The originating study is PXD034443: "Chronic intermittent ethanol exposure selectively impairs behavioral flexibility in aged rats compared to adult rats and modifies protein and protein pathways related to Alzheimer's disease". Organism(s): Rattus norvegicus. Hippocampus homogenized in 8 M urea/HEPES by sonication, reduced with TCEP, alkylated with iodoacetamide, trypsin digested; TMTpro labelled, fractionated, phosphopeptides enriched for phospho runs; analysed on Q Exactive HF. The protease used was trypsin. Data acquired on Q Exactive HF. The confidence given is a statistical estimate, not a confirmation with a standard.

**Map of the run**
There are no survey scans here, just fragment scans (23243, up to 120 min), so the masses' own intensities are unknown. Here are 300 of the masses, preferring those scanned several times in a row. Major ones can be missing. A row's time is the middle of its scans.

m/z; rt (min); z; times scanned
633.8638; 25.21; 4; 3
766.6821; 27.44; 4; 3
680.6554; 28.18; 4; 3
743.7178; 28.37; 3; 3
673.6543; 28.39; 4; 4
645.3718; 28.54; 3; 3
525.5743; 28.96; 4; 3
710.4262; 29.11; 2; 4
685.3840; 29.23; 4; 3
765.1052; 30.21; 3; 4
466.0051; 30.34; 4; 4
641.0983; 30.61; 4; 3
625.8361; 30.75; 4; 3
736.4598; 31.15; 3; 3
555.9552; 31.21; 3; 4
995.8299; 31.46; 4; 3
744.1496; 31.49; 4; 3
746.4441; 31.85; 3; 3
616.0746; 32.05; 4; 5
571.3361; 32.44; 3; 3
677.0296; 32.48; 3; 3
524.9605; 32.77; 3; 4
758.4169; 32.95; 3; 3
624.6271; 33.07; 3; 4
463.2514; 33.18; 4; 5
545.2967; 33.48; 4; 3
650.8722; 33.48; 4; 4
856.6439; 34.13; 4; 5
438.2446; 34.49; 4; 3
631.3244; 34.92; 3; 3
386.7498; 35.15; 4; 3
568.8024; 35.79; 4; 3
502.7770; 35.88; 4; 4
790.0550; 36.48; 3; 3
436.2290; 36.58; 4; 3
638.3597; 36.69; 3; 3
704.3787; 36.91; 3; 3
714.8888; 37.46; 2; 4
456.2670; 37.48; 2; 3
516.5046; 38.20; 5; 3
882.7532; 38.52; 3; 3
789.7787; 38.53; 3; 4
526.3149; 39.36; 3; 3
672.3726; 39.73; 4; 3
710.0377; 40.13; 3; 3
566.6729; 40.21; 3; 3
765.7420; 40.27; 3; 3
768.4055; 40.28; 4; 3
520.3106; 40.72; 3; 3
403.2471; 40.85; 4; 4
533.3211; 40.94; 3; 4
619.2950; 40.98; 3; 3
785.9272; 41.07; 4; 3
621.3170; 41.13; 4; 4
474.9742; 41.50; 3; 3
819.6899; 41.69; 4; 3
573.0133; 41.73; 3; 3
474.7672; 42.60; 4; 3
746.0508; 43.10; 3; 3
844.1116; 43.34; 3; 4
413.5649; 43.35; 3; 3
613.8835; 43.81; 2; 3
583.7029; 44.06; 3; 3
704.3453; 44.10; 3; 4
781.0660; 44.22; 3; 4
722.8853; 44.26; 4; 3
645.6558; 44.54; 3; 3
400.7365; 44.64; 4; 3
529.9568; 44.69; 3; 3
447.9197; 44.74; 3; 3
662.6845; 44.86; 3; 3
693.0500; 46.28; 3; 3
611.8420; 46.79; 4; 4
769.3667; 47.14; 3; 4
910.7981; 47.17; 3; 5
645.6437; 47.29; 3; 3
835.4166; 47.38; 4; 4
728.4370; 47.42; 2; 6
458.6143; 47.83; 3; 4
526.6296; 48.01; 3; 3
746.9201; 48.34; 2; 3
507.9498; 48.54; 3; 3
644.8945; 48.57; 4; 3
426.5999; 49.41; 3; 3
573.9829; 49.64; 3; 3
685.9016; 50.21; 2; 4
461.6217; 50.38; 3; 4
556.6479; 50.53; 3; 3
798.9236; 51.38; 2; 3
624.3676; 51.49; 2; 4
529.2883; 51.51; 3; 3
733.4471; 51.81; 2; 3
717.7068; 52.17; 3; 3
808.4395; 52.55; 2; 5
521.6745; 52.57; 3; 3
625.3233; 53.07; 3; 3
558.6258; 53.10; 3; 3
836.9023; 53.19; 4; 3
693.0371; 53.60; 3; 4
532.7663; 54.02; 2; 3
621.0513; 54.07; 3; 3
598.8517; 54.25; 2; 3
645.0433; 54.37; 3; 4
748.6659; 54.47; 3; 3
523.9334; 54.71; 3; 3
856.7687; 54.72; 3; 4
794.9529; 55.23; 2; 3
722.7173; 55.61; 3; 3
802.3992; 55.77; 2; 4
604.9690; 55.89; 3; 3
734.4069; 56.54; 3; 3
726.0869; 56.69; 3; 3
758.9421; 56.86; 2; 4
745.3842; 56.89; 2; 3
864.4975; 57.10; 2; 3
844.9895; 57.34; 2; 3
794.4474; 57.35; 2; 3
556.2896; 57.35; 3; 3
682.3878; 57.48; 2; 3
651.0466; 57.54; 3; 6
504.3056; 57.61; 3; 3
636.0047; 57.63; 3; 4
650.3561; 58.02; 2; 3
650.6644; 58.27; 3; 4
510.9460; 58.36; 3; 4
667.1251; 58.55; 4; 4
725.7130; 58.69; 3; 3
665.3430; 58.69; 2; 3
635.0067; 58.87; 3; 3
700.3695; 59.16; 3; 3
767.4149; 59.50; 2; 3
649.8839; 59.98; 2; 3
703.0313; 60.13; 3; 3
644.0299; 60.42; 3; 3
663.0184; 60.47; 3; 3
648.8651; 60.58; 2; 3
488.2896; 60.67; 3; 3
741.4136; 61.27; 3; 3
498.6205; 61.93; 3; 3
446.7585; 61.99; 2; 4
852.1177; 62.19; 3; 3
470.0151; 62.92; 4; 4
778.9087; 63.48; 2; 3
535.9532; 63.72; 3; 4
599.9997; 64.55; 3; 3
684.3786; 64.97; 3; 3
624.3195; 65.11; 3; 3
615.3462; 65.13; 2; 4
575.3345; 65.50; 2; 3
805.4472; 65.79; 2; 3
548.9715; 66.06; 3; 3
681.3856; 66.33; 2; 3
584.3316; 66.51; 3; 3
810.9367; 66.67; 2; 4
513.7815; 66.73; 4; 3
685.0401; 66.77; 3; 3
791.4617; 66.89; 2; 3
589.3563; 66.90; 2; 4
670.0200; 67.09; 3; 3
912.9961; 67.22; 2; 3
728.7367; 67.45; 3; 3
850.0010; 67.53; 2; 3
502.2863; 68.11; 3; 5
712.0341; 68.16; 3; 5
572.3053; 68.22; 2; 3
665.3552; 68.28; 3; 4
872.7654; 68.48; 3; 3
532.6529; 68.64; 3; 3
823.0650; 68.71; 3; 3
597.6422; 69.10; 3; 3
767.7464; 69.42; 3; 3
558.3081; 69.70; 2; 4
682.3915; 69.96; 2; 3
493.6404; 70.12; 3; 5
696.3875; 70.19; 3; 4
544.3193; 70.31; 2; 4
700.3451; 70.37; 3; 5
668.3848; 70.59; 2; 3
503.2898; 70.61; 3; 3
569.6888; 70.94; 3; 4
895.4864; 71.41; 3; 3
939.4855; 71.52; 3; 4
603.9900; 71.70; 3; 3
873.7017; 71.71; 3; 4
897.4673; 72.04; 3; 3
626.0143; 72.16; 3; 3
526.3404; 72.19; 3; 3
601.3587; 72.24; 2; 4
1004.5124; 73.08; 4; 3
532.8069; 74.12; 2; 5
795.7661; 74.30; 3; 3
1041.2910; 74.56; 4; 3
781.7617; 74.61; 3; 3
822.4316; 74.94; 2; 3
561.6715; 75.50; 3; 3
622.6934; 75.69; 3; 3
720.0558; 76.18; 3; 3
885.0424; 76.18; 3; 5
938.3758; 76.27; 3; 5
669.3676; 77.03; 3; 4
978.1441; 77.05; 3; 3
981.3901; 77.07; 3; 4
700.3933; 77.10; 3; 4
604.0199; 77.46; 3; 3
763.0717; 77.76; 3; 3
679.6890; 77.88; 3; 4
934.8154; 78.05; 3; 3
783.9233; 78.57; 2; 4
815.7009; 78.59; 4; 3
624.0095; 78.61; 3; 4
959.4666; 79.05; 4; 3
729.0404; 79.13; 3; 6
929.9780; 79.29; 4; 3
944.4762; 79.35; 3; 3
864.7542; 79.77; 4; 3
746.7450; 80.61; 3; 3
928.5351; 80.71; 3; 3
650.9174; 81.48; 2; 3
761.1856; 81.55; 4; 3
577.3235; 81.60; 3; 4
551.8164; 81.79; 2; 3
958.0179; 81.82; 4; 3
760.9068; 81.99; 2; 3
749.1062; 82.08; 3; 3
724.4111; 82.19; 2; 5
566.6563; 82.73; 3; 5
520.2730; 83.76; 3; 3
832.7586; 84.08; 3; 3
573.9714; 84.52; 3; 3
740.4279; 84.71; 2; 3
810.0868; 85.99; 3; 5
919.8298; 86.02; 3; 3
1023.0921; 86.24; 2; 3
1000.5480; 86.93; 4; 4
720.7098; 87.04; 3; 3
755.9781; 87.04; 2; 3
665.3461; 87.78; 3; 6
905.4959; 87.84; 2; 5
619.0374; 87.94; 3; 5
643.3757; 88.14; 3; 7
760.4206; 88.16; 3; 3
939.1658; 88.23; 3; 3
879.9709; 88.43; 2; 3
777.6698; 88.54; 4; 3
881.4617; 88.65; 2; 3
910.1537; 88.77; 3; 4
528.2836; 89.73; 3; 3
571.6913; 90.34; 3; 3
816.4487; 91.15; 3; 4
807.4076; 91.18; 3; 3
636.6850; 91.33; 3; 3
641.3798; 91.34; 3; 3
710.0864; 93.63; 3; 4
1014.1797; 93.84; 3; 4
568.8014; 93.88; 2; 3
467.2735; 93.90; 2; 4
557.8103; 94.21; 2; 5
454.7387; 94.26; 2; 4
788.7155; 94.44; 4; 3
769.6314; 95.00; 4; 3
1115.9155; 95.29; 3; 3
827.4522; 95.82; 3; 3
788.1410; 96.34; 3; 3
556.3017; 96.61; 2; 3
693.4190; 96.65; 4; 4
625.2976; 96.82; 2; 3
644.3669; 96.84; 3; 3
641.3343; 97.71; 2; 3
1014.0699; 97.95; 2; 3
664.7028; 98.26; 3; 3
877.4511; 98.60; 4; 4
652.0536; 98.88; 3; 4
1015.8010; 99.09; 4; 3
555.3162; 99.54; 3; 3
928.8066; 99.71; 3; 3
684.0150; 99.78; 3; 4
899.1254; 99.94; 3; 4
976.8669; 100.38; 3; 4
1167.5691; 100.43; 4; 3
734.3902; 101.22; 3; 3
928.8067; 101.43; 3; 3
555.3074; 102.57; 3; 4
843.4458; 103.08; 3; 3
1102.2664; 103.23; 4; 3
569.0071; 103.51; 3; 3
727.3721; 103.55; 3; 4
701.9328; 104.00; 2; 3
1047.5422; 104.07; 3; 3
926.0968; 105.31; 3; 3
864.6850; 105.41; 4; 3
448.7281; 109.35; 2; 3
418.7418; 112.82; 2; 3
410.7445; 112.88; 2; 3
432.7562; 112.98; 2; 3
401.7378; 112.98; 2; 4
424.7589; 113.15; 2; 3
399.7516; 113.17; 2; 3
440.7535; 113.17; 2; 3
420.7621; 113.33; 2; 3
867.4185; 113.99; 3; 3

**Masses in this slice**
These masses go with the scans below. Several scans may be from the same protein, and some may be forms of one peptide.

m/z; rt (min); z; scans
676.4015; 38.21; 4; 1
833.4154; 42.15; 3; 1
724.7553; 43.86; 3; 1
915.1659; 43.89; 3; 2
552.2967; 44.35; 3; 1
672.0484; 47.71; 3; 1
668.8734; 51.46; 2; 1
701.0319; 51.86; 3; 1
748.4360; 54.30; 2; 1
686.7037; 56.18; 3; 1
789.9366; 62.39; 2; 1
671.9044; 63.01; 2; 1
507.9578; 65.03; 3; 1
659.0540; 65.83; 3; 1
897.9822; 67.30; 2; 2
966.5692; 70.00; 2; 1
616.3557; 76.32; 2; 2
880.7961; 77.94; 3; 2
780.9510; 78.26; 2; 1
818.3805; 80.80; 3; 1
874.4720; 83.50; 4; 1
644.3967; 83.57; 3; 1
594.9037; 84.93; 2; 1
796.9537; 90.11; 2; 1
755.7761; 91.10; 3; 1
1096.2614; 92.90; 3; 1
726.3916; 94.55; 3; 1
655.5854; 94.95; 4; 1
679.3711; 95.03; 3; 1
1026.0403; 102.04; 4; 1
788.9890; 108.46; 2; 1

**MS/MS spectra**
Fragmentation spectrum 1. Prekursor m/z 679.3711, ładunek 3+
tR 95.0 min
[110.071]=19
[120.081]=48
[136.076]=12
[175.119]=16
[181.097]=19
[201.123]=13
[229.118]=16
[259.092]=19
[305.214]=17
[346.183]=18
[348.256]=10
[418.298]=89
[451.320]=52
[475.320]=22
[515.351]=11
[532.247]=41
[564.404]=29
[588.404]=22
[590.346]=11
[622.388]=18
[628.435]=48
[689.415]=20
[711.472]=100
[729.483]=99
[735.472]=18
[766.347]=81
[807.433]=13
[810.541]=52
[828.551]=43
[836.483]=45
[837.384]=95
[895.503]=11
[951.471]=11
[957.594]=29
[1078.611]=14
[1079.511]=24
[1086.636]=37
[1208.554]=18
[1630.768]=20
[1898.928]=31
What each peak is:
mz,ion
175.12,y1
346.18,y3
532.25,y5
766.35,y7
837.38,y8
1079.51,y10
1208.55,y11
418.30,b1
515.35,b2
628.44,b3
729.48,b4
828.55,b5
957.59,b6
1086.64,b7
711.47,b4-H2O
810.54,b5-H2O
201.12,TV internal
229.12,VE internal
259.09,EE internal
120.08,imm F
305.21,tag ion
Best candidate: [TMTpro]-LPLTVEEIASFGEGNR (very high)

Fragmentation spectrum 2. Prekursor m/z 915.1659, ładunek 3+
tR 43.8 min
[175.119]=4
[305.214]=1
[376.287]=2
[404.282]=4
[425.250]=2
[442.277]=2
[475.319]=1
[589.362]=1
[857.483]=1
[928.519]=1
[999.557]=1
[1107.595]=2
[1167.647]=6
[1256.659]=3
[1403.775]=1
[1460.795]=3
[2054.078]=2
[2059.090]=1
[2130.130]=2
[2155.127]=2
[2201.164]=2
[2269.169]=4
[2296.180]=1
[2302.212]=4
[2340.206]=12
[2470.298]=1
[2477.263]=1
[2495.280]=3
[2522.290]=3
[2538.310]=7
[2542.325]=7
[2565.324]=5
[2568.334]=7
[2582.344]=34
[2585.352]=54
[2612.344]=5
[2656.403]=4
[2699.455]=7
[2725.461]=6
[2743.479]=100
What each peak is:
mz,ion
175.12,y1
442.28,y4
857.48,y9
928.52,y10
999.56,y11
1167.65,y13
2054.08,y21
2155.13,y22
2269.17,y23
2340.21,y24
404.28,b1
475.32,b2
589.36,b3
1107.60,b8
2059.09,b18
2130.13,b19
2201.16,b20
2302.21,b21
2470.30,b23
425.25,y4-NH3
376.29,a1
2743.48,precursor
305.21,tag ion
Best candidate: [TMTpro]-VANTSTQTMGPR[Dimethyl]PAAAATAATPAVR (very low)

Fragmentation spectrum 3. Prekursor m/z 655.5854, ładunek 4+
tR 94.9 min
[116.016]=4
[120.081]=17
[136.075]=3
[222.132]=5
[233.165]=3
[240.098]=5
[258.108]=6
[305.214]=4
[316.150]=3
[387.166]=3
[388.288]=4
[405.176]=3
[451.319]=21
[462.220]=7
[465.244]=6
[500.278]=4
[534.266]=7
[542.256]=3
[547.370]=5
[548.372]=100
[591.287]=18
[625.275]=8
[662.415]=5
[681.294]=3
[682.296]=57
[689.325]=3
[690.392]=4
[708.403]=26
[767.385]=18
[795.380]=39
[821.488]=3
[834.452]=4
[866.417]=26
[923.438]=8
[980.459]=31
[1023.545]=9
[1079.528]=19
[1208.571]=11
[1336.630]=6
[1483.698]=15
What each peak is:
mz,ion
451.32,y1
548.37,y2
708.40,y3
821.49,y4
1023.55,y6
465.24,b1
625.28,b2
682.30,b3
795.38,b4
866.42,b5
923.44,b6
980.46,b7
1079.53,b8
1208.57,b9
1336.63,b10
1483.70,b11
690.39,y3-H2O
767.39,a4
240.10,EQ-H2O internal
258.11,EQ internal
316.15,ISD internal
387.17,EQF-H2O internal
405.18,EQF internal
120.08,imm F
305.21,tag ion
Best candidate: [TMTpro]-C[Carbamidomethyl]C[Carbamidomethyl]GIAGGVEQFISDIC[Carbamidomethyl]PK[TMTpro] (very high)

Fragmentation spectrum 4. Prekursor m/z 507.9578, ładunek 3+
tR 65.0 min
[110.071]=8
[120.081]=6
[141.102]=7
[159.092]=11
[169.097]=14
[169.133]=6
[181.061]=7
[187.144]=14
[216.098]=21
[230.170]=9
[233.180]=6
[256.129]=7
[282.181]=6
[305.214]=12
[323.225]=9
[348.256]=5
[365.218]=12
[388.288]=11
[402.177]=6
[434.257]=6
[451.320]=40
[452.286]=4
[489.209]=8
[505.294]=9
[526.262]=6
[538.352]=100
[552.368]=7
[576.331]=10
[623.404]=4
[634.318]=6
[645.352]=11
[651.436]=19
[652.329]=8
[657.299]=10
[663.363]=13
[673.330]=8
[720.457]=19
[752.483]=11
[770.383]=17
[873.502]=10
What each peak is:
mz,ion
451.32,y1
538.35,y2
651.44,y3
752.48,y4
216.10,b2
402.18,b3
489.21,b4
657.30,b6
770.38,b7
141.10,PA-CO internal
169.10,PA internal
256.13,SPA internal
282.18,PAL internal
159.09,imm W
305.21,tag ion
Best candidate: SQWSPALTISK[TMTpro] (very high)

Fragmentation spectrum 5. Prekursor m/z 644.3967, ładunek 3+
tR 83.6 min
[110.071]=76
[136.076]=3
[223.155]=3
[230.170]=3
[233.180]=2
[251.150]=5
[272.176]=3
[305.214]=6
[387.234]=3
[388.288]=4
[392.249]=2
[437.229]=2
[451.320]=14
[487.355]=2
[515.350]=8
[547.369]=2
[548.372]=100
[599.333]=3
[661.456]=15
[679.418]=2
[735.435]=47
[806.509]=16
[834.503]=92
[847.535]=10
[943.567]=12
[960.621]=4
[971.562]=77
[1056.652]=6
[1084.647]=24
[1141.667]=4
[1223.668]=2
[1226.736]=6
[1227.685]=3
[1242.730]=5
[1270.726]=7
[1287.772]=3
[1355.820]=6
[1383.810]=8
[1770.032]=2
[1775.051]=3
What each peak is:
mz,ion
451.32,y1
548.37,y2
661.46,y3
847.54,y4
960.62,y5
515.35,b2
735.44,b4
834.50,b5
971.56,b6
1084.65,b7
1270.73,b8
1383.81,b9
487.36,a2
806.51,a5
943.57,a6
1056.65,a7
1242.73,a8
1355.82,a9
223.16,HL-CO internal
251.15,HL internal
437.23,HLW internal
110.07,imm H
136.08,imm Y
305.21,tag ion
Best candidate: [TMTpro]-PLYGVHLWLPK[TMTpro] (very high)

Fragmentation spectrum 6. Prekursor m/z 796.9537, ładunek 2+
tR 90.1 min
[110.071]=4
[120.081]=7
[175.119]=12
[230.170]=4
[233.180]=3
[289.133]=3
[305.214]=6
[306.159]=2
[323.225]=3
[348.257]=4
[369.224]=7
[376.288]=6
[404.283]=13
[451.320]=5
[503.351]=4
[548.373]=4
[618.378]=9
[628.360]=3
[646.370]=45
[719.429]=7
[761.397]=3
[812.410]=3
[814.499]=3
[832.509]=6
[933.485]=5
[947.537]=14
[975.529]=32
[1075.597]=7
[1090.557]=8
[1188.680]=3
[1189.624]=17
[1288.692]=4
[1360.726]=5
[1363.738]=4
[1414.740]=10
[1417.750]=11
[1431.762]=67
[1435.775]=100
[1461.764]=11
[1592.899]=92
What each peak is:
mz,ion
175.12,y1
306.16,y2
646.37,y5
761.40,y6
975.53,y8
1090.56,y9
1189.62,y10
404.28,b1
503.35,b2
618.38,b3
719.43,b4
832.51,b5
947.54,b6
1075.60,b7
1188.68,b8
289.13,y2-NH3
814.50,b5-H2O
376.29,a1
1592.90,precursor
305.21,tag ion
Best candidate: [TMTpro]-VVDTIDQLVMR (very high)

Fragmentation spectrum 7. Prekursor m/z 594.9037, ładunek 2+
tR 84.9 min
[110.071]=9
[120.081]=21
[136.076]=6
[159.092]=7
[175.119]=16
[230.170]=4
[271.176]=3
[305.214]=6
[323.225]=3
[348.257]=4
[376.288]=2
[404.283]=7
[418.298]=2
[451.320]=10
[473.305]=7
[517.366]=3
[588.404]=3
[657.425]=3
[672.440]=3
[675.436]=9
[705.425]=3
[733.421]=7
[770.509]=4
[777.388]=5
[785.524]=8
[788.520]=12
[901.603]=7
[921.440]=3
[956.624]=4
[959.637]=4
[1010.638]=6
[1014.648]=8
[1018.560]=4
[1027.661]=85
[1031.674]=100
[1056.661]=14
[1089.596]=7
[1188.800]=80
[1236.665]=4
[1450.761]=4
What each peak is:
mz,ion
175.12,y1
672.44,y6
785.52,y7
404.28,b1
517.37,b2
588.40,b3
675.44,b4
788.52,b5
901.60,b6
271.18,y2-NH3
657.43,b4-H2O
770.51,b5-H2O
376.29,a1
1188.80,precursor
305.21,tag ion
Best candidate: [TMTpro]-VLASLIIR (very high)

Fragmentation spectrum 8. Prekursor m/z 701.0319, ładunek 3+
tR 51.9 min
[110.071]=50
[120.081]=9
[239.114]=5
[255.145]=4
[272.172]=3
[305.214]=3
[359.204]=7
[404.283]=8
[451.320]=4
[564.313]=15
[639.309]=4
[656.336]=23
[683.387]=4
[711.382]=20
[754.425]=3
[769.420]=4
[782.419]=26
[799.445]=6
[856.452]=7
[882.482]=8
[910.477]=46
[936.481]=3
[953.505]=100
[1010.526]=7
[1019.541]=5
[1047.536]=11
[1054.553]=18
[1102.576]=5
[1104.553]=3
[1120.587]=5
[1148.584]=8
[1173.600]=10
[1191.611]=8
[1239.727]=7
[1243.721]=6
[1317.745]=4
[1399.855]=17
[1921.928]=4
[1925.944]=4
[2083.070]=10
What each peak is:
mz,ion
272.17,y2
359.20,y3
656.34,y6
769.42,y7
856.45,y8
953.51,y9
1054.55,y10
1191.61,y11
404.28,b1
564.31,b2
711.38,b3
782.42,b4
910.48,b5
1047.54,b6
1148.58,b7
255.15,y2-NH3
639.31,y6-NH3
936.48,y9-NH3
1173.60,y11-H2O
683.39,a3
754.43,a4
882.48,a5
1019.54,a6
1120.59,a7
239.11,HT internal
110.07,imm H
120.08,imm F
305.21,tag ion
Best candidate: [TMTpro]-VC[Carbamidomethyl]FAQHTPSLPAESPR (very high)

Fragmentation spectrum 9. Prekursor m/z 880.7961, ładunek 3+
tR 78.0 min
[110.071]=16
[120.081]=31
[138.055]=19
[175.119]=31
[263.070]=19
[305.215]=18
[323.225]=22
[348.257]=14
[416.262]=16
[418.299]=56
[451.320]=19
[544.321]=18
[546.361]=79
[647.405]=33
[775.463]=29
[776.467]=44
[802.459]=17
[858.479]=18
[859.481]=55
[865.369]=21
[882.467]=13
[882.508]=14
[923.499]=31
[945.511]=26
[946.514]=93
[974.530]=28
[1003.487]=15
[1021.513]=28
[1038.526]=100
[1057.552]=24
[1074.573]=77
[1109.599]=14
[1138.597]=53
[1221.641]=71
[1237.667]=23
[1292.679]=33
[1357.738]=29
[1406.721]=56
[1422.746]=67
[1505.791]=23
What each peak is:
mz,ion
175.12,y1
416.26,y4
544.32,y5
858.48,y9
945.51,y10
418.30,b1
546.36,b2
647.41,b3
775.46,b4
120.08,imm F
305.22,tag ion
Best candidate: [TMTpro]-IQTQM[Oxidation]DVVNAFQSGGSIQGALR (high)

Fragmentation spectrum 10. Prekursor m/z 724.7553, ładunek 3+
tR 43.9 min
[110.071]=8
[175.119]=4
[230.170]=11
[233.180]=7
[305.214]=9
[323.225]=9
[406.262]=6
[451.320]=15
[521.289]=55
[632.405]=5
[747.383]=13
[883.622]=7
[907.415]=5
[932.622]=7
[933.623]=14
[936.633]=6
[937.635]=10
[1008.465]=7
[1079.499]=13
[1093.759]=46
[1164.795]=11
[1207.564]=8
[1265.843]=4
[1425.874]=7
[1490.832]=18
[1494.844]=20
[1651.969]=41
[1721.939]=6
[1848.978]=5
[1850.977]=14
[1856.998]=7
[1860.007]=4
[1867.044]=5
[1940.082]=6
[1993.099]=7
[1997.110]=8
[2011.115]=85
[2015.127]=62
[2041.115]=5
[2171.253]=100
What each peak is:
mz,ion
451.32,y1
883.62,y2
1093.76,y4
1164.80,y5
1265.84,y6
1425.87,y7
1651.97,y9
406.26,b1
521.29,b2
747.38,b4
907.42,b5
1008.47,b6
1079.50,b7
1721.94,b10
305.21,tag ion
Best candidate: [TMTpro]-TDPEC[Carbamidomethyl]TAPLK[TMTpro]K[TMTpro] (very high)

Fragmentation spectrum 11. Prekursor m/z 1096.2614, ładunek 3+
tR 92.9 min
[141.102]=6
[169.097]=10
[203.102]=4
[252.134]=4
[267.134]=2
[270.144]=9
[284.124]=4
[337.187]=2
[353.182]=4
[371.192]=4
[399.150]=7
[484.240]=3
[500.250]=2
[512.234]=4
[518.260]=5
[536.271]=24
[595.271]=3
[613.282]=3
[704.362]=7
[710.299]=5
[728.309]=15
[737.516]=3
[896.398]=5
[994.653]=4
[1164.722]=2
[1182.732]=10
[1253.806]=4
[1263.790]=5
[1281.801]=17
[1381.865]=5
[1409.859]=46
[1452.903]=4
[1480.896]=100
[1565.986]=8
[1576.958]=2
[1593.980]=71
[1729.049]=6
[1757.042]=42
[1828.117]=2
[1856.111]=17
What each peak is:
mz,ion
267.13,y2
536.27,y5
704.36,y7
737.52,b1
994.65,b4
1182.73,b6
1281.80,b7
1409.86,b8
1480.90,b9
1593.98,b10
1757.04,b11
1856.11,b12
518.26,y5-H2O
1164.72,b6-H2O
1263.79,b7-H2O
1576.96,b10-NH3
1253.81,a7
1381.87,a8
1452.90,a9
1565.99,a10
1729.05,a11
1828.12,a12
141.10,PA-CO internal
169.10,PA internal
203.10,TT internal
252.13,PAT-H2O internal
270.14,PAT internal
284.12,PAD internal
337.19,PAPA internal
371.19,PATT internal
399.15,PADD internal
512.23,PADDL internal
613.28,PADDLT internal
Best candidate: [TMTpro]-K[TMTpro]GSITSVQAIYVPADDLTDPAPATTF (high)

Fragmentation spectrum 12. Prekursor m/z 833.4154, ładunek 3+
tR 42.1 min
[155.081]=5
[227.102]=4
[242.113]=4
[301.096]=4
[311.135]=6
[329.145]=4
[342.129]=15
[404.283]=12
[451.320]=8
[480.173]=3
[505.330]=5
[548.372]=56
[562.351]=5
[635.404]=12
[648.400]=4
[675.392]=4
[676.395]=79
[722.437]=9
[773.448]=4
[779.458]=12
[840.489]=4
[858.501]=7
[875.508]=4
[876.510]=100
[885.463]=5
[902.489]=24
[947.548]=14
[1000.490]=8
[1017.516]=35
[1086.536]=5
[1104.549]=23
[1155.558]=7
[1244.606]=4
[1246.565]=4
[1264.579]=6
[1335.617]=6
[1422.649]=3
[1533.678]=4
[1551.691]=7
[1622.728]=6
What each peak is:
mz,ion
451.32,y1
548.37,y2
635.40,y3
722.44,y4
779.46,y5
876.51,y6
947.55,y7
404.28,b1
505.33,b2
562.35,b3
676.40,b4
773.45,b5
902.49,b6
1017.52,b7
1104.55,b8
1264.58,b9
1335.62,b10
1422.65,b11
1551.69,b12
1622.73,b13
858.50,y6-H2O
885.46,b6-NH3
1000.49,b7-NH3
1086.54,b8-H2O
1246.57,b9-H2O
1533.68,b12-H2O
648.40,a4
155.08,PG internal
227.10,PE internal
242.11,PGS internal
329.15,PGSS internal
342.13,PED internal
Best candidate: [TMTpro]-VTGNPEDSC[Carbamidomethyl]ASEAPGSSPK[TMTpro] (very high)

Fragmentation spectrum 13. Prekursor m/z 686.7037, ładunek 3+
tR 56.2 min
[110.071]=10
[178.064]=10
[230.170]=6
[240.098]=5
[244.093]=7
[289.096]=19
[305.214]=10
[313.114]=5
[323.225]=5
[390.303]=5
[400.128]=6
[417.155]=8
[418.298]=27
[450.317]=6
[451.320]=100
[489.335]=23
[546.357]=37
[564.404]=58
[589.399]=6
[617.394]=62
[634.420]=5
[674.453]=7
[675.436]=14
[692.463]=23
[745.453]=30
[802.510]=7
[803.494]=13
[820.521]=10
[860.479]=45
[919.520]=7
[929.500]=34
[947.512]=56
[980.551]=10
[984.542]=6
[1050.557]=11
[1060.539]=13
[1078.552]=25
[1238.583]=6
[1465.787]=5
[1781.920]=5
What each peak is:
mz,ion
451.32,y1
564.40,y2
692.46,y3
820.52,y4
980.55,y5
418.30,b1
489.34,b2
546.36,b3
617.39,b4
745.45,b5
860.48,b6
947.51,b7
1078.55,b8
1238.58,b9
674.45,y3-H2O
675.44,y3-NH3
802.51,y4-H2O
803.49,y4-NH3
929.50,b7-H2O
1060.54,b8-H2O
390.30,a1
589.40,a4
919.52,a7
1050.56,a8
244.09,QD internal
289.10,C[Carbamidomethyl]Q internal
417.16,C[Carbamidomethyl]QQ internal
305.21,tag ion
Best candidate: [TMTpro]-LAGAQDSMC[Carbamidomethyl]QQIK[TMTpro] (very high)

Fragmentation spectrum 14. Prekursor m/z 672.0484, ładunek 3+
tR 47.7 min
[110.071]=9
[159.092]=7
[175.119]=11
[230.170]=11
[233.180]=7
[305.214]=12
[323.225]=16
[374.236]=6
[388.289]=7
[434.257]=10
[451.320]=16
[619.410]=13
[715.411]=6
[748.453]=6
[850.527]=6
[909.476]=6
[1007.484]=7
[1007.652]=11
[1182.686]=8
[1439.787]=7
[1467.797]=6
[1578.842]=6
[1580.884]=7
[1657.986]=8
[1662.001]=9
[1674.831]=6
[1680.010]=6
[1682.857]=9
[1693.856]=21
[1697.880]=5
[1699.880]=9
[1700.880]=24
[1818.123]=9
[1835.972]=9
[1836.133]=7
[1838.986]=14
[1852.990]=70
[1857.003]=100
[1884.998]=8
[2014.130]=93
What each peak is:
mz,ion
175.12,y1
1007.65,y6
1467.80,y10
1580.88,y11
434.26,b1
1007.48,b6
1439.79,b7
2014.13,precursor
305.21,tag ion
Best candidate: [TMTpro]-ELSEEDK[TMTpro]LTVSR (moderate)

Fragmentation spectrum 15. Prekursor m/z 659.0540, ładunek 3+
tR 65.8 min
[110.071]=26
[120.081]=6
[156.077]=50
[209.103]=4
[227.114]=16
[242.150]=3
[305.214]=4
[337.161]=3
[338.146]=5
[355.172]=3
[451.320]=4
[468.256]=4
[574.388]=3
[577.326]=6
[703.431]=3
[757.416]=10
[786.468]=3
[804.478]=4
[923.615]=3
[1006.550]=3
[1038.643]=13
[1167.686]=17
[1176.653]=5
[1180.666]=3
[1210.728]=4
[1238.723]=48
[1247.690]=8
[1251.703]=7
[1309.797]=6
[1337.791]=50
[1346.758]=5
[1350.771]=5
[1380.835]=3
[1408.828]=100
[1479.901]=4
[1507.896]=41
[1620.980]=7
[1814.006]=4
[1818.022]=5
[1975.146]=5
What each peak is:
mz,ion
156.08,y1
227.11,y2
355.17,y3
468.26,y4
923.62,b3
1038.64,b4
1167.69,b5
1238.72,b6
1337.79,b7
1408.83,b8
1507.90,b9
1620.98,b10
209.10,y2-H2O
337.16,y3-H2O
338.15,y3-NH3
1210.73,a6
1309.80,a7
1380.84,a8
1479.90,a9
1975.15,precursor
242.15,LQ internal
110.07,imm H
305.21,tag ion
Best candidate: [TMTpro]-SK[TMTpro]VDEAVAVLQAH (very high)

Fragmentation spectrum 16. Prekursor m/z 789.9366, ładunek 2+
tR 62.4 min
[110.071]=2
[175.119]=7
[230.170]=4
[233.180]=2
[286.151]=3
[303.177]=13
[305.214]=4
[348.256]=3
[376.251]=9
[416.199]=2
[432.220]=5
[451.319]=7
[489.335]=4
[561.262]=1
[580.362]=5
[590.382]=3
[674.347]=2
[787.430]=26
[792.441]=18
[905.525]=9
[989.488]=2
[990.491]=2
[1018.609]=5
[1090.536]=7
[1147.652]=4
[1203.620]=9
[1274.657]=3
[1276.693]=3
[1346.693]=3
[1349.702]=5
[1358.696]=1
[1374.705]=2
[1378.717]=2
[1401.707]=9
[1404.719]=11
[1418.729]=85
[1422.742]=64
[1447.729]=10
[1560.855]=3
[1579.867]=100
What each peak is:
mz,ion
175.12,y1
303.18,y2
432.22,y3
561.26,y4
674.35,y5
787.43,y6
989.49,y8
1090.54,y9
1203.62,y10
376.25,b1
489.34,b2
590.38,b3
792.44,b5
905.53,b6
1018.61,b7
1147.65,b8
1276.69,b9
286.15,y2-NH3
348.26,a1
305.21,tag ion
990.49,y8 iso1
Best candidate: [TMTpro]-ALTSDILEEQR (very high)

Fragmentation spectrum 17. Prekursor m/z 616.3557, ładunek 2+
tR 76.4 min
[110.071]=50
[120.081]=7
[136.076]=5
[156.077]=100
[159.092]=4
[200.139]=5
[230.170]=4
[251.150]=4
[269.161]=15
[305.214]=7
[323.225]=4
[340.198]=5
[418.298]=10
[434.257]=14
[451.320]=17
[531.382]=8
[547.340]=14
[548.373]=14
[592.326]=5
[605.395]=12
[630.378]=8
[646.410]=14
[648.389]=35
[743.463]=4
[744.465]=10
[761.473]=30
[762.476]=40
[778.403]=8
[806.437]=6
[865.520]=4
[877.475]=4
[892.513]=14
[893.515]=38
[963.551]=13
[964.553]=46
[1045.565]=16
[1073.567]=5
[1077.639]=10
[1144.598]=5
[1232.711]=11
What each peak is:
mz,ion
156.08,y1
269.16,y2
340.20,y3
434.26,b1
547.34,b2
648.39,b3
761.47,b4
892.51,b5
963.55,b6
251.15,y2-H2O
630.38,b3-H2O
743.46,b4-H2O
110.07,imm H
305.21,tag ion
Best candidate: [TMTpro]-ELTLMALH (very high)

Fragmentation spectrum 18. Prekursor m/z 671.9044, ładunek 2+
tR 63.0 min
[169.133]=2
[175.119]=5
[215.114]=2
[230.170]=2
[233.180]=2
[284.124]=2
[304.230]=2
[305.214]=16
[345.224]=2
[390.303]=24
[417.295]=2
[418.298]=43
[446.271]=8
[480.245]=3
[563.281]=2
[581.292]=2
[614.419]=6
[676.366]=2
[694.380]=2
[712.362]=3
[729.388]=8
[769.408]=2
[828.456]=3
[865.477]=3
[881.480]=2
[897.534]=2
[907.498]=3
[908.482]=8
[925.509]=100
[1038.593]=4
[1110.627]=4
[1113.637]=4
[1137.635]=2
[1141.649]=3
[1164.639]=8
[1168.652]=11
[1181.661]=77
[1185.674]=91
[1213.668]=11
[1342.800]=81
What each peak is:
mz,ion
175.12,y1
345.22,y3
446.27,y4
729.39,y7
828.46,y8
925.51,y9
418.30,b1
614.42,b3
897.53,b6
215.11,y2-NH3
712.36,y7-NH3
907.50,y9-H2O
908.48,y9-NH3
390.30,a1
1342.80,precursor
284.12,GPE internal
480.25,PVGPE internal
581.29,PVGPET internal
305.21,tag ion
Best candidate: [TMTpro]-IPVGPETLGR (very high)

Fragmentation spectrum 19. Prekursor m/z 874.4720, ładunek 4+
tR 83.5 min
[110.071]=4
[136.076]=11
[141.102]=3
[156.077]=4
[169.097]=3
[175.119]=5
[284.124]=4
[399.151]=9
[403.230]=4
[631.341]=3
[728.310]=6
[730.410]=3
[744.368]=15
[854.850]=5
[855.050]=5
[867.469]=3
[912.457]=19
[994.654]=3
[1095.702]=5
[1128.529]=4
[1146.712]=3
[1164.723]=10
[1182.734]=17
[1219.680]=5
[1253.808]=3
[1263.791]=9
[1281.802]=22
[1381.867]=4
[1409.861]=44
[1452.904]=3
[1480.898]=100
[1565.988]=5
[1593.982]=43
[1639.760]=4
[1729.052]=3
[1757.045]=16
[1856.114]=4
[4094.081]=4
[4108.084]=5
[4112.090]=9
Against scan 11, the neutral mass is about 208.10 Da heavier. Shared peaks include scan 11's b4, b6, b7, b8, b9, b10, b11 and b12. Moved by the same mass: that scan's y5 to 744.37 (y7 here), y7 to 912.46 (y9 here).
What each peak is:
mz,ion
156.08,y1
744.37,y7
912.46,y9
1128.53,y11
1639.76,y16
994.65,b4
1095.70,b5
1182.73,b6
1281.80,b7
1409.86,b8
1480.90,b9
1593.98,b10
1757.05,b11
1856.11,b12
1164.72,b6-H2O
1263.79,b7-H2O
1253.81,a7
1381.87,a8
1452.90,a9
1565.99,a10
1729.05,a11
141.10,PA-CO internal
169.10,PA internal
284.12,PAD internal
399.15,PADD internal
110.07,imm H
136.08,imm Y
Best candidate: [TMTpro]-K[TMTpro]GSITSVQAIYVPADDLTDPAPATTFAH (high)

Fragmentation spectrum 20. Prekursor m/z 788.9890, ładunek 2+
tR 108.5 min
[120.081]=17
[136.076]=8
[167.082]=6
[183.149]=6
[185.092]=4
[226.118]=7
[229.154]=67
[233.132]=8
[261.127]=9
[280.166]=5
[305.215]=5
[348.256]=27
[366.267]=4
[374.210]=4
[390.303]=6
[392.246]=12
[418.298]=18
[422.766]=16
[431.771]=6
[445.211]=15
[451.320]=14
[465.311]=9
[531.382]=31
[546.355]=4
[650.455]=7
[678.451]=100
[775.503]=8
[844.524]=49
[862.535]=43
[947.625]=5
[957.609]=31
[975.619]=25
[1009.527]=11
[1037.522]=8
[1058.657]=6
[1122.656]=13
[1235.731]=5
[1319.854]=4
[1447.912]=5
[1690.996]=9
What each peak is:
mz,ion
229.15,y2
418.30,b1
531.38,b2
678.45,b3
775.50,b4
862.54,b5
975.62,b6
1122.66,b7
1235.73,b8
844.52,b5-H2O
957.61,b6-H2O
1058.66,b7-CH4SO
390.30,a1
650.46,a3
947.63,a6
167.08,PS-H2O internal
185.09,PS internal
233.13,IM[Oxidation]-CO internal
261.13,IM[Oxidation] internal
374.21,IM[Oxidation]L internal
445.21,PSIM[Oxidation] internal
120.08,imm F
305.22,tag ion
Best candidate: [TMTpro]-IIFPSIM[Oxidation]LLPL (very high)

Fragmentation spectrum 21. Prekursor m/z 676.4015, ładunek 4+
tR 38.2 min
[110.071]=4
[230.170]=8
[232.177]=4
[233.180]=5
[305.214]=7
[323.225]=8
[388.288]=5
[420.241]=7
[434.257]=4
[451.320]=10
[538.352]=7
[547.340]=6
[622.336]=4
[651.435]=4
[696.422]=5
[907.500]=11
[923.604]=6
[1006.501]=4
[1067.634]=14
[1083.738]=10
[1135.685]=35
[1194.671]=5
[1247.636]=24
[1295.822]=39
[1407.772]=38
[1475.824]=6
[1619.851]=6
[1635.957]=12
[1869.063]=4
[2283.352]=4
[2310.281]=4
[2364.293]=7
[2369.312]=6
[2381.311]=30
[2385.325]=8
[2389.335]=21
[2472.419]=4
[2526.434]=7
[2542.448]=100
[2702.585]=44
What each peak is:
mz,ion
451.32,y1
538.35,y2
651.44,y3
1083.74,y4
1295.82,y6
1635.96,y9
2283.35,y12
420.24,b1
1067.63,b4
1407.77,b7
1619.85,b9
2702.59,precursor
305.21,tag ion
Best candidate: [TMTpro]-DSQK[TMTpro]PQDPDK[TMTpro]LSK[TMTpro] (very high)

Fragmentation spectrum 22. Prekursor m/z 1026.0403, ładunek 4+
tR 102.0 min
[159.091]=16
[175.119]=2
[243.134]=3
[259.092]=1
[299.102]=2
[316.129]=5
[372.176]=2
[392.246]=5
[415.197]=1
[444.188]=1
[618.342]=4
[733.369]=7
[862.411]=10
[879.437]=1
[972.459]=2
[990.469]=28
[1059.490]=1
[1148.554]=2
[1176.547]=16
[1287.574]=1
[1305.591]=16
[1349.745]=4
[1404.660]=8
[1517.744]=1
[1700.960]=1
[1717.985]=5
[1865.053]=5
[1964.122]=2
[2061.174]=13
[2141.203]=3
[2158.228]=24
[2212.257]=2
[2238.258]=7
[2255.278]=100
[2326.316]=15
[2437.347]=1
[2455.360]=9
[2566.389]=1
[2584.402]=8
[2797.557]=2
What each peak is:
mz,ion
175.12,y1
1717.99,y16
1865.05,y17
1964.12,y18
2061.17,y19
2158.23,y20
2255.28,y21
2326.32,y22
2455.36,y23
2584.40,y24
392.25,b1
618.34,b3
733.37,b4
862.41,b5
990.47,b6
1176.55,b7
1305.59,b8
1404.66,b9
1517.74,b10
1700.96,y16-NH3
2141.20,y20-NH3
2238.26,y21-NH3
2437.35,y23-H2O
2566.39,y24-H2O
972.46,b6-H2O
1287.57,b8-H2O
1148.55,a7
243.13,LE internal
259.09,EE internal
316.13,WE internal
372.18,LEE internal
415.20,WEV internal
444.19,EQW internal
159.09,imm W
Best candidate: [TMTpro]-SPEDEQWEVLEEAPPPVFPLRPGGLPGLGTWLQR (very high)

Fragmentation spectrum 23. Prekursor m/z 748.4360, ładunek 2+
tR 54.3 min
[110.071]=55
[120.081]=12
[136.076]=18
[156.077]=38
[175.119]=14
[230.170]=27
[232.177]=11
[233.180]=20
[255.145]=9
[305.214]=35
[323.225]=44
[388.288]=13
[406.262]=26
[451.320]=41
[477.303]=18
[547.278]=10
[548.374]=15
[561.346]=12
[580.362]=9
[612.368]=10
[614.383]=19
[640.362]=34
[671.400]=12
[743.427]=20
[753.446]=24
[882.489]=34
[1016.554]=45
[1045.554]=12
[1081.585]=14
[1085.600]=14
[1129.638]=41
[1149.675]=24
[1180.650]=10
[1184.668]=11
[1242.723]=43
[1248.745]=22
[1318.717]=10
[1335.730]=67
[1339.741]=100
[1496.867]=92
What each peak is:
mz,ion
451.32,y1
614.38,y2
743.43,y3
406.26,b1
477.30,b2
640.36,b3
753.45,b4
882.49,b5
1045.55,b6
612.37,a3
136.08,imm Y
305.21,tag ion
Best candidate: [TMTpro]-TAYIEYK[TMTpro] (very high)

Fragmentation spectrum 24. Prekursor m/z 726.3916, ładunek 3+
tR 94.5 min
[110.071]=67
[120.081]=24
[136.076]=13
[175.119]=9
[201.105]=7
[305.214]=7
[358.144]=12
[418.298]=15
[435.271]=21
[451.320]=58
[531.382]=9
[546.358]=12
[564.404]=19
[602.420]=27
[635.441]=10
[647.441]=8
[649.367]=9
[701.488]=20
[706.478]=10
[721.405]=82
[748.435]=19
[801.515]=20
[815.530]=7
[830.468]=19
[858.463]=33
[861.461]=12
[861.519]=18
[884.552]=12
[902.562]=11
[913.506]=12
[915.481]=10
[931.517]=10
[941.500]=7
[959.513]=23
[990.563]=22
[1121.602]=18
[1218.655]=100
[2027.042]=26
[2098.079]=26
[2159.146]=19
What each peak is:
mz,ion
175.12,y1
435.27,y3
649.37,y5
748.44,y6
861.52,y7
990.56,y8
1121.60,y9
1218.66,y10
721.41,b4
858.46,b5
959.51,b6
941.50,b6-H2O
830.47,a5
931.52,a6
358.14,PME internal
110.07,imm H
120.08,imm F
305.21,tag ion
Best candidate: [TMTpro]-TVTDHTPMEIVVDIFR (very high)

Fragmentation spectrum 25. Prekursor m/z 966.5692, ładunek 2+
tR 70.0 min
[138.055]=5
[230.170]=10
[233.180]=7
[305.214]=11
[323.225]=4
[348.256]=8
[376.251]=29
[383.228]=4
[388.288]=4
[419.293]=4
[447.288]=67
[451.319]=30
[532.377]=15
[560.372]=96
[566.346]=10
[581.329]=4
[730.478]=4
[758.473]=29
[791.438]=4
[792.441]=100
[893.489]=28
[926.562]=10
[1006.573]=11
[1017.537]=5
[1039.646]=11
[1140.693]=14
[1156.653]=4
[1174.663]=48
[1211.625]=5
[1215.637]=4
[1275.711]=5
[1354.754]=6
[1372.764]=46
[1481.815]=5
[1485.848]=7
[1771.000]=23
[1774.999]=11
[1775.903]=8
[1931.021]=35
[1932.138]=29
What each peak is:
mz,ion
451.32,y1
566.35,y2
792.44,y4
893.49,y5
1006.57,y6
1174.66,y8
1275.71,y9
1372.76,y10
1485.85,y11
376.25,b1
447.29,b2
560.37,b3
758.47,b5
926.56,b7
1039.65,b8
1140.69,b9
1481.82,b12
1156.65,y8-H2O
1354.75,y10-H2O
348.26,a1
419.29,a2
532.38,a3
730.48,a5
1932.14,precursor
383.23,ALPT internal
581.33,PTPALT internal
305.21,tag ion
Best candidate: [TMTpro]-AALPTPALTPEDK[TMTpro] (very high)

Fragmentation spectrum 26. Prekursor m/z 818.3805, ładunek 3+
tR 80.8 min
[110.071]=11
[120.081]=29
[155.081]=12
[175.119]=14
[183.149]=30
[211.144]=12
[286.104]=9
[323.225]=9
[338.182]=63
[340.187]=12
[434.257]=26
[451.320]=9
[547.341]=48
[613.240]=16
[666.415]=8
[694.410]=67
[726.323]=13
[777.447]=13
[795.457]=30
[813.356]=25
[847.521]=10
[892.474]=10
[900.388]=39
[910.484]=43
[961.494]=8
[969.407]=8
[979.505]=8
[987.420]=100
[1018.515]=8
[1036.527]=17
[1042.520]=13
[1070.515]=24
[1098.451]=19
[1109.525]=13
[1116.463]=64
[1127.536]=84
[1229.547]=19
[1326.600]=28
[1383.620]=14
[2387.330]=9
What each peak is:
mz,ion
175.12,y1
338.18,y2
613.24,y4
726.32,y5
813.36,y6
900.39,y7
987.42,y8
1116.46,y9
1229.55,y10
1326.60,y11
1383.62,y12
434.26,b1
547.34,b2
694.41,b3
795.46,b4
910.48,b5
1070.52,b6
1127.54,b7
969.41,y8-H2O
1098.45,y9-H2O
777.45,b4-H2O
892.47,b5-H2O
1109.53,b7-H2O
666.42,a3
1042.52,a6
155.08,GP internal
183.15,PL-CO internal
211.14,PL internal
340.19,PLE internal
120.08,imm F
Best candidate: [TMTpro]-ELFTDC[Carbamidomethyl]GPLESSSLC[Carbamidomethyl]DYR (very high)

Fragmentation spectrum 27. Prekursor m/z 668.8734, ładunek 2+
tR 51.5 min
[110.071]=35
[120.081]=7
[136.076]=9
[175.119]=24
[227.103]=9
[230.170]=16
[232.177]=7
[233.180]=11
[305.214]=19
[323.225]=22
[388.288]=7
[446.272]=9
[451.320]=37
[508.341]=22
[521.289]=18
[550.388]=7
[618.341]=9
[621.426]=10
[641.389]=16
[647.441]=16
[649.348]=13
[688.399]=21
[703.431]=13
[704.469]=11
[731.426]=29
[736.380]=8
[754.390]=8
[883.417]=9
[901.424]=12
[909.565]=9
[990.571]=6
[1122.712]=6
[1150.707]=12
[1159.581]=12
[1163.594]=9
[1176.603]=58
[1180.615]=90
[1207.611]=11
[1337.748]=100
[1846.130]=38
What each peak is:
mz,ion
175.12,y1
446.27,y4
688.40,y6
649.35,b3
305.21,tag ion
Best candidate: [TMTpro]-TQDLESALR (high)

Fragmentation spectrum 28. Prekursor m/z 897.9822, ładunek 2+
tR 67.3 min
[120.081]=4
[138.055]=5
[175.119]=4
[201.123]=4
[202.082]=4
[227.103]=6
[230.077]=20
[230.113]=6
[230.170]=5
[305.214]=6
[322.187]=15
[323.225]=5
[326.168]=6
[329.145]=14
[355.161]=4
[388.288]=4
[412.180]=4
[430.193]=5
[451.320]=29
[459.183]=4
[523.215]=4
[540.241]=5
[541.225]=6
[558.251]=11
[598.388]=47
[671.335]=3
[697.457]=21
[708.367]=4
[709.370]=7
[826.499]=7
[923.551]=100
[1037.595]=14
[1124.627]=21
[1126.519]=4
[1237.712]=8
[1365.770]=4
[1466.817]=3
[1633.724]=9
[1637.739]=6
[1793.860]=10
What each peak is:
mz,ion
451.32,y1
598.39,y2
697.46,y3
826.50,y4
923.55,y5
1037.60,y6
1124.63,y7
1237.71,y8
1365.77,y10
1466.82,y11
230.08,b2
329.15,b3
430.19,b4
558.25,b6
671.34,b7
412.18,b4-H2O
540.24,b6-H2O
541.23,b6-NH3
202.08,a2
201.12,VT internal
227.10,PE internal
230.11,TGA internal
326.17,PEV internal
120.08,imm F
305.21,tag ion
Best candidate: NDVTGALSNPEVFK[TMTpro] (very high)

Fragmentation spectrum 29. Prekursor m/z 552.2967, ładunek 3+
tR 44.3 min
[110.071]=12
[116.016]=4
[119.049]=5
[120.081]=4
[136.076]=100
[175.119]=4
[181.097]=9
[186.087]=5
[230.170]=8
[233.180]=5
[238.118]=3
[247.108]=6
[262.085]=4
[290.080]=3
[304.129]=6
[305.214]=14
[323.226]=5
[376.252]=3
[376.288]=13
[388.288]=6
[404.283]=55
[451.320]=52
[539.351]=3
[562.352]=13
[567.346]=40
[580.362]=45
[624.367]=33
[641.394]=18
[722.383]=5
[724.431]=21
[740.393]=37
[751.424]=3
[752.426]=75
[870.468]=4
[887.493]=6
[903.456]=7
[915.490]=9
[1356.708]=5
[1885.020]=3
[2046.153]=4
What each peak is:
mz,ion
451.32,y1
580.36,y2
740.39,y3
903.46,y4
404.28,b1
567.35,b2
624.37,b3
752.43,b4
915.49,b5
562.35,y2-H2O
722.38,y3-H2O
376.29,a1
539.35,a2
724.43,a4
887.49,a5
186.09,GQ internal
262.09,C[Carbamidomethyl]E-CO internal
290.08,C[Carbamidomethyl]E internal
136.08,imm Y
305.21,tag ion
Best candidate: [TMTpro]-VYGQYC[Carbamidomethyl]EK[TMTpro] (very high)

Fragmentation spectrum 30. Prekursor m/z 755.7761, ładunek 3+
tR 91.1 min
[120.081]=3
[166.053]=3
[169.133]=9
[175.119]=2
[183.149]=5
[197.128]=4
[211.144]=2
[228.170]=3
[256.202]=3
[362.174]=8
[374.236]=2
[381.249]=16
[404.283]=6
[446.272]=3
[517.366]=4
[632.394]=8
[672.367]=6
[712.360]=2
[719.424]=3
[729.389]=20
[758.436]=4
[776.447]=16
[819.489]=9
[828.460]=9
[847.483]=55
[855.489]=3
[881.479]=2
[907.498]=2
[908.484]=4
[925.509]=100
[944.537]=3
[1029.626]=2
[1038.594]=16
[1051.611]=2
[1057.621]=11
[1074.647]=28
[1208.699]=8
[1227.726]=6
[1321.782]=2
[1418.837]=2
Relative to scan 18, the neutral mass is about 922.51 Da heavier. Recurring here: that scan's y1, y4, y7, y8 and y9.
What each peak is:
mz,ion
175.12,y1
446.27,y4
672.37,y6
729.39,y7
828.46,y8
925.51,y9
1038.59,y10
1208.70,y11
1321.78,y12
1418.84,y13
404.28,b1
517.37,b2
632.39,b3
719.42,b4
776.45,b5
847.48,b6
944.54,b7
1057.62,b8
1227.73,b9
712.36,y7-NH3
907.50,y9-H2O
908.48,y9-NH3
758.44,b5-H2O
819.49,a6
1029.63,a8
169.13,PV-CO internal
183.15,PI-CO internal
197.13,PV internal
211.14,PI internal
381.25,PIK[Acetyl] internal
Best candidate: [TMTpro]-VLDSGAPIK[Acetyl]IPVGPETLGR (high)

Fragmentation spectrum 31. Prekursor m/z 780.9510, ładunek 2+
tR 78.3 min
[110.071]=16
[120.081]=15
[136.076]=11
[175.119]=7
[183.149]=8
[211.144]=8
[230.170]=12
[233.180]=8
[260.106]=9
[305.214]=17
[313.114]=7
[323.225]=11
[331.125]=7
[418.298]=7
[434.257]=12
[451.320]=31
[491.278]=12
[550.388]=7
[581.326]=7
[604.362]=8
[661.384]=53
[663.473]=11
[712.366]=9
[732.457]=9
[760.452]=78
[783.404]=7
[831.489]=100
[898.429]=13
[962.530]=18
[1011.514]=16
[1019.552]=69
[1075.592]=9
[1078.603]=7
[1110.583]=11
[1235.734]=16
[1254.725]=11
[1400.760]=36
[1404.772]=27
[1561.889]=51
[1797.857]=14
What each peak is:
mz,ion
451.32,y1
550.39,y2
663.47,y3
434.26,b1
581.33,b2
712.37,b3
783.40,b4
898.43,b5
1011.51,b6
1110.58,b7
120.08,imm F
305.21,tag ion
Best candidate: [TMTpro]-EFMADLVK[TMTpro] (very high)

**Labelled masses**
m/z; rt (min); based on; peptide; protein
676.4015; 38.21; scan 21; [TMTpro]-DSQK[TMTpro]PQDPDK[TMTpro]LSK[TMTpro]; Cmtr1
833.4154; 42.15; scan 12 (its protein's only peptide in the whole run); [TMTpro]-VTGNPEDSC[Carbamidomethyl]ASEAPGSSPK[TMTpro]; Cys1 (rests on one peptide)
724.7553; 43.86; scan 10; [TMTpro]-TDPEC[Carbamidomethyl]TAPLK[TMTpro]K[TMTpro]; Cmtr1
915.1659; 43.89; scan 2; [TMTpro]-VANTSTQTMGPR[Dimethyl]PAAAATAATPAVR (only a guess); Pabpc1, if the peptide is right
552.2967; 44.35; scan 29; [TMTpro]-VYGQYC[Carbamidomethyl]EK[TMTpro]; Itgb8
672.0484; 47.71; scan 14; [TMTpro]-ELSEEDK[TMTpro]LTVSR (uncertain); Atp5f1b, if the peptide is right
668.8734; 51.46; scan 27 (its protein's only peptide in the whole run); [TMTpro]-TQDLESALR; Lzts1 (rests on one peptide)
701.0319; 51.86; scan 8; [TMTpro]-VC[Carbamidomethyl]FAQHTPSLPAESPR; Clcn3
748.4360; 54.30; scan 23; [TMTpro]-TAYIEYK[TMTpro]; Dip2c
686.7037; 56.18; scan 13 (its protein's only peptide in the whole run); [TMTpro]-LAGAQDSMC[Carbamidomethyl]QQIK[TMTpro]; Hip1 (rests on one peptide)
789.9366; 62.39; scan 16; [TMTpro]-ALTSDILEEQR; Nqo2
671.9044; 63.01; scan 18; [TMTpro]-IPVGPETLGR; Atp5f1b
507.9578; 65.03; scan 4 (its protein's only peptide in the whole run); SQWSPALTISK[TMTpro]; Ube2d2 (or a close relative) (rests on one peptide)
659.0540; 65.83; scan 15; [TMTpro]-SK[TMTpro]VDEAVAVLQAH; Pabpc1
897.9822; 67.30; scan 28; NDVTGALSNPEVFK[TMTpro]; Nqo2
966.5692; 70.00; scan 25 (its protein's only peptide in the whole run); [TMTpro]-AALPTPALTPEDK[TMTpro]; Ptpn23 (rests on one peptide)
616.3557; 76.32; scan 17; [TMTpro]-ELTLMALH; Mt-nd4
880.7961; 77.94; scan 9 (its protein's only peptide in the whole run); [TMTpro]-IQTQM[Oxidation]DVVNAFQSGGSIQGALR; Atp2b1 (or a close relative) (rests on one peptide)
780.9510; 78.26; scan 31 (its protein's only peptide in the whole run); [TMTpro]-EFMADLVK[TMTpro]; Mpped2 (rests on one peptide)
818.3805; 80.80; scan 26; [TMTpro]-ELFTDC[Carbamidomethyl]GPLESSSLC[Carbamidomethyl]DYR; Clcn3
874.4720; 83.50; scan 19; [TMTpro]-K[TMTpro]GSITSVQAIYVPADDLTDPAPATTFAH; Atp5f1b
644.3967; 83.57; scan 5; [TMTpro]-PLYGVHLWLPK[TMTpro]; Mt-nd4
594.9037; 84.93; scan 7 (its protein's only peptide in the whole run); [TMTpro]-VLASLIIR; Rad50 (rests on one peptide)
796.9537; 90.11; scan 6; [TMTpro]-VVDTIDQLVMR; Sugp2
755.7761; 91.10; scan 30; [TMTpro]-VLDSGAPIK[Acetyl]IPVGPETLGR; Atp5f1b
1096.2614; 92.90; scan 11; [TMTpro]-K[TMTpro]GSITSVQAIYVPADDLTDPAPATTF; Atp5f1b
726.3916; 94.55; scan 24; [TMTpro]-TVTDHTPMEIVVDIFR; Clcn3
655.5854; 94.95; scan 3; [TMTpro]-C[Carbamidomethyl]C[Carbamidomethyl]GIAGGVEQFISDIC[Carbamidomethyl]PK[TMTpro]; Cd9
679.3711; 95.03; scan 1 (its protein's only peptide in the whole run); [TMTpro]-LPLTVEEIASFGEGNR; Fyco1 (rests on one peptide)
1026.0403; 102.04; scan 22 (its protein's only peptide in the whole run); [TMTpro]-SPEDEQWEVLEEAPPPVFPLRPGGLPGLGTWLQR; Irgq (rests on one peptide)
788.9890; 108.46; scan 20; [TMTpro]-IIFPSIM[Oxidation]LLPL; Mt-nd4

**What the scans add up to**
- Scans 5, 17 and 20: 3 peptides of NADH-ubiquinone oxidoreductase chain 4 (Mt-nd4, P05508). These scans cover residues 4-14, 208-218 and 433-440 of its 459 residues.
- Scans 8, 24 and 26: 3 peptides of H(+)/Cl(-) exchange transporter 3 (Clcn3, P51792). These scans cover residues 458-475, 732-747 and 761-776 of its 818 residues.
- Scans 10 and 21: 2 peptides of Cap-specific mRNA (nucleoside-2'-O-)-methyltransferase 1 (Cmtr1, Q5U2Z5). These scans cover residues 5-15 and 810-822 of its 837 residues.
- Scans 11, 18, 19 and 30: 4 peptides of ATP synthase F(1) complex catalytic subunit beta, mitochondrial (Atp5f1b, P10719). These scans cover residues 125-143 and 351-378 of its 529 residues. Scan 14 may belong here too.
- Scans 16 and 28: 2 peptides of Ribosyldihydronicotinamide dehydrogenase [quinone] (Nqo2, Q6AY80). These scans cover residues 54-67 and 80-90 of its 231 residues.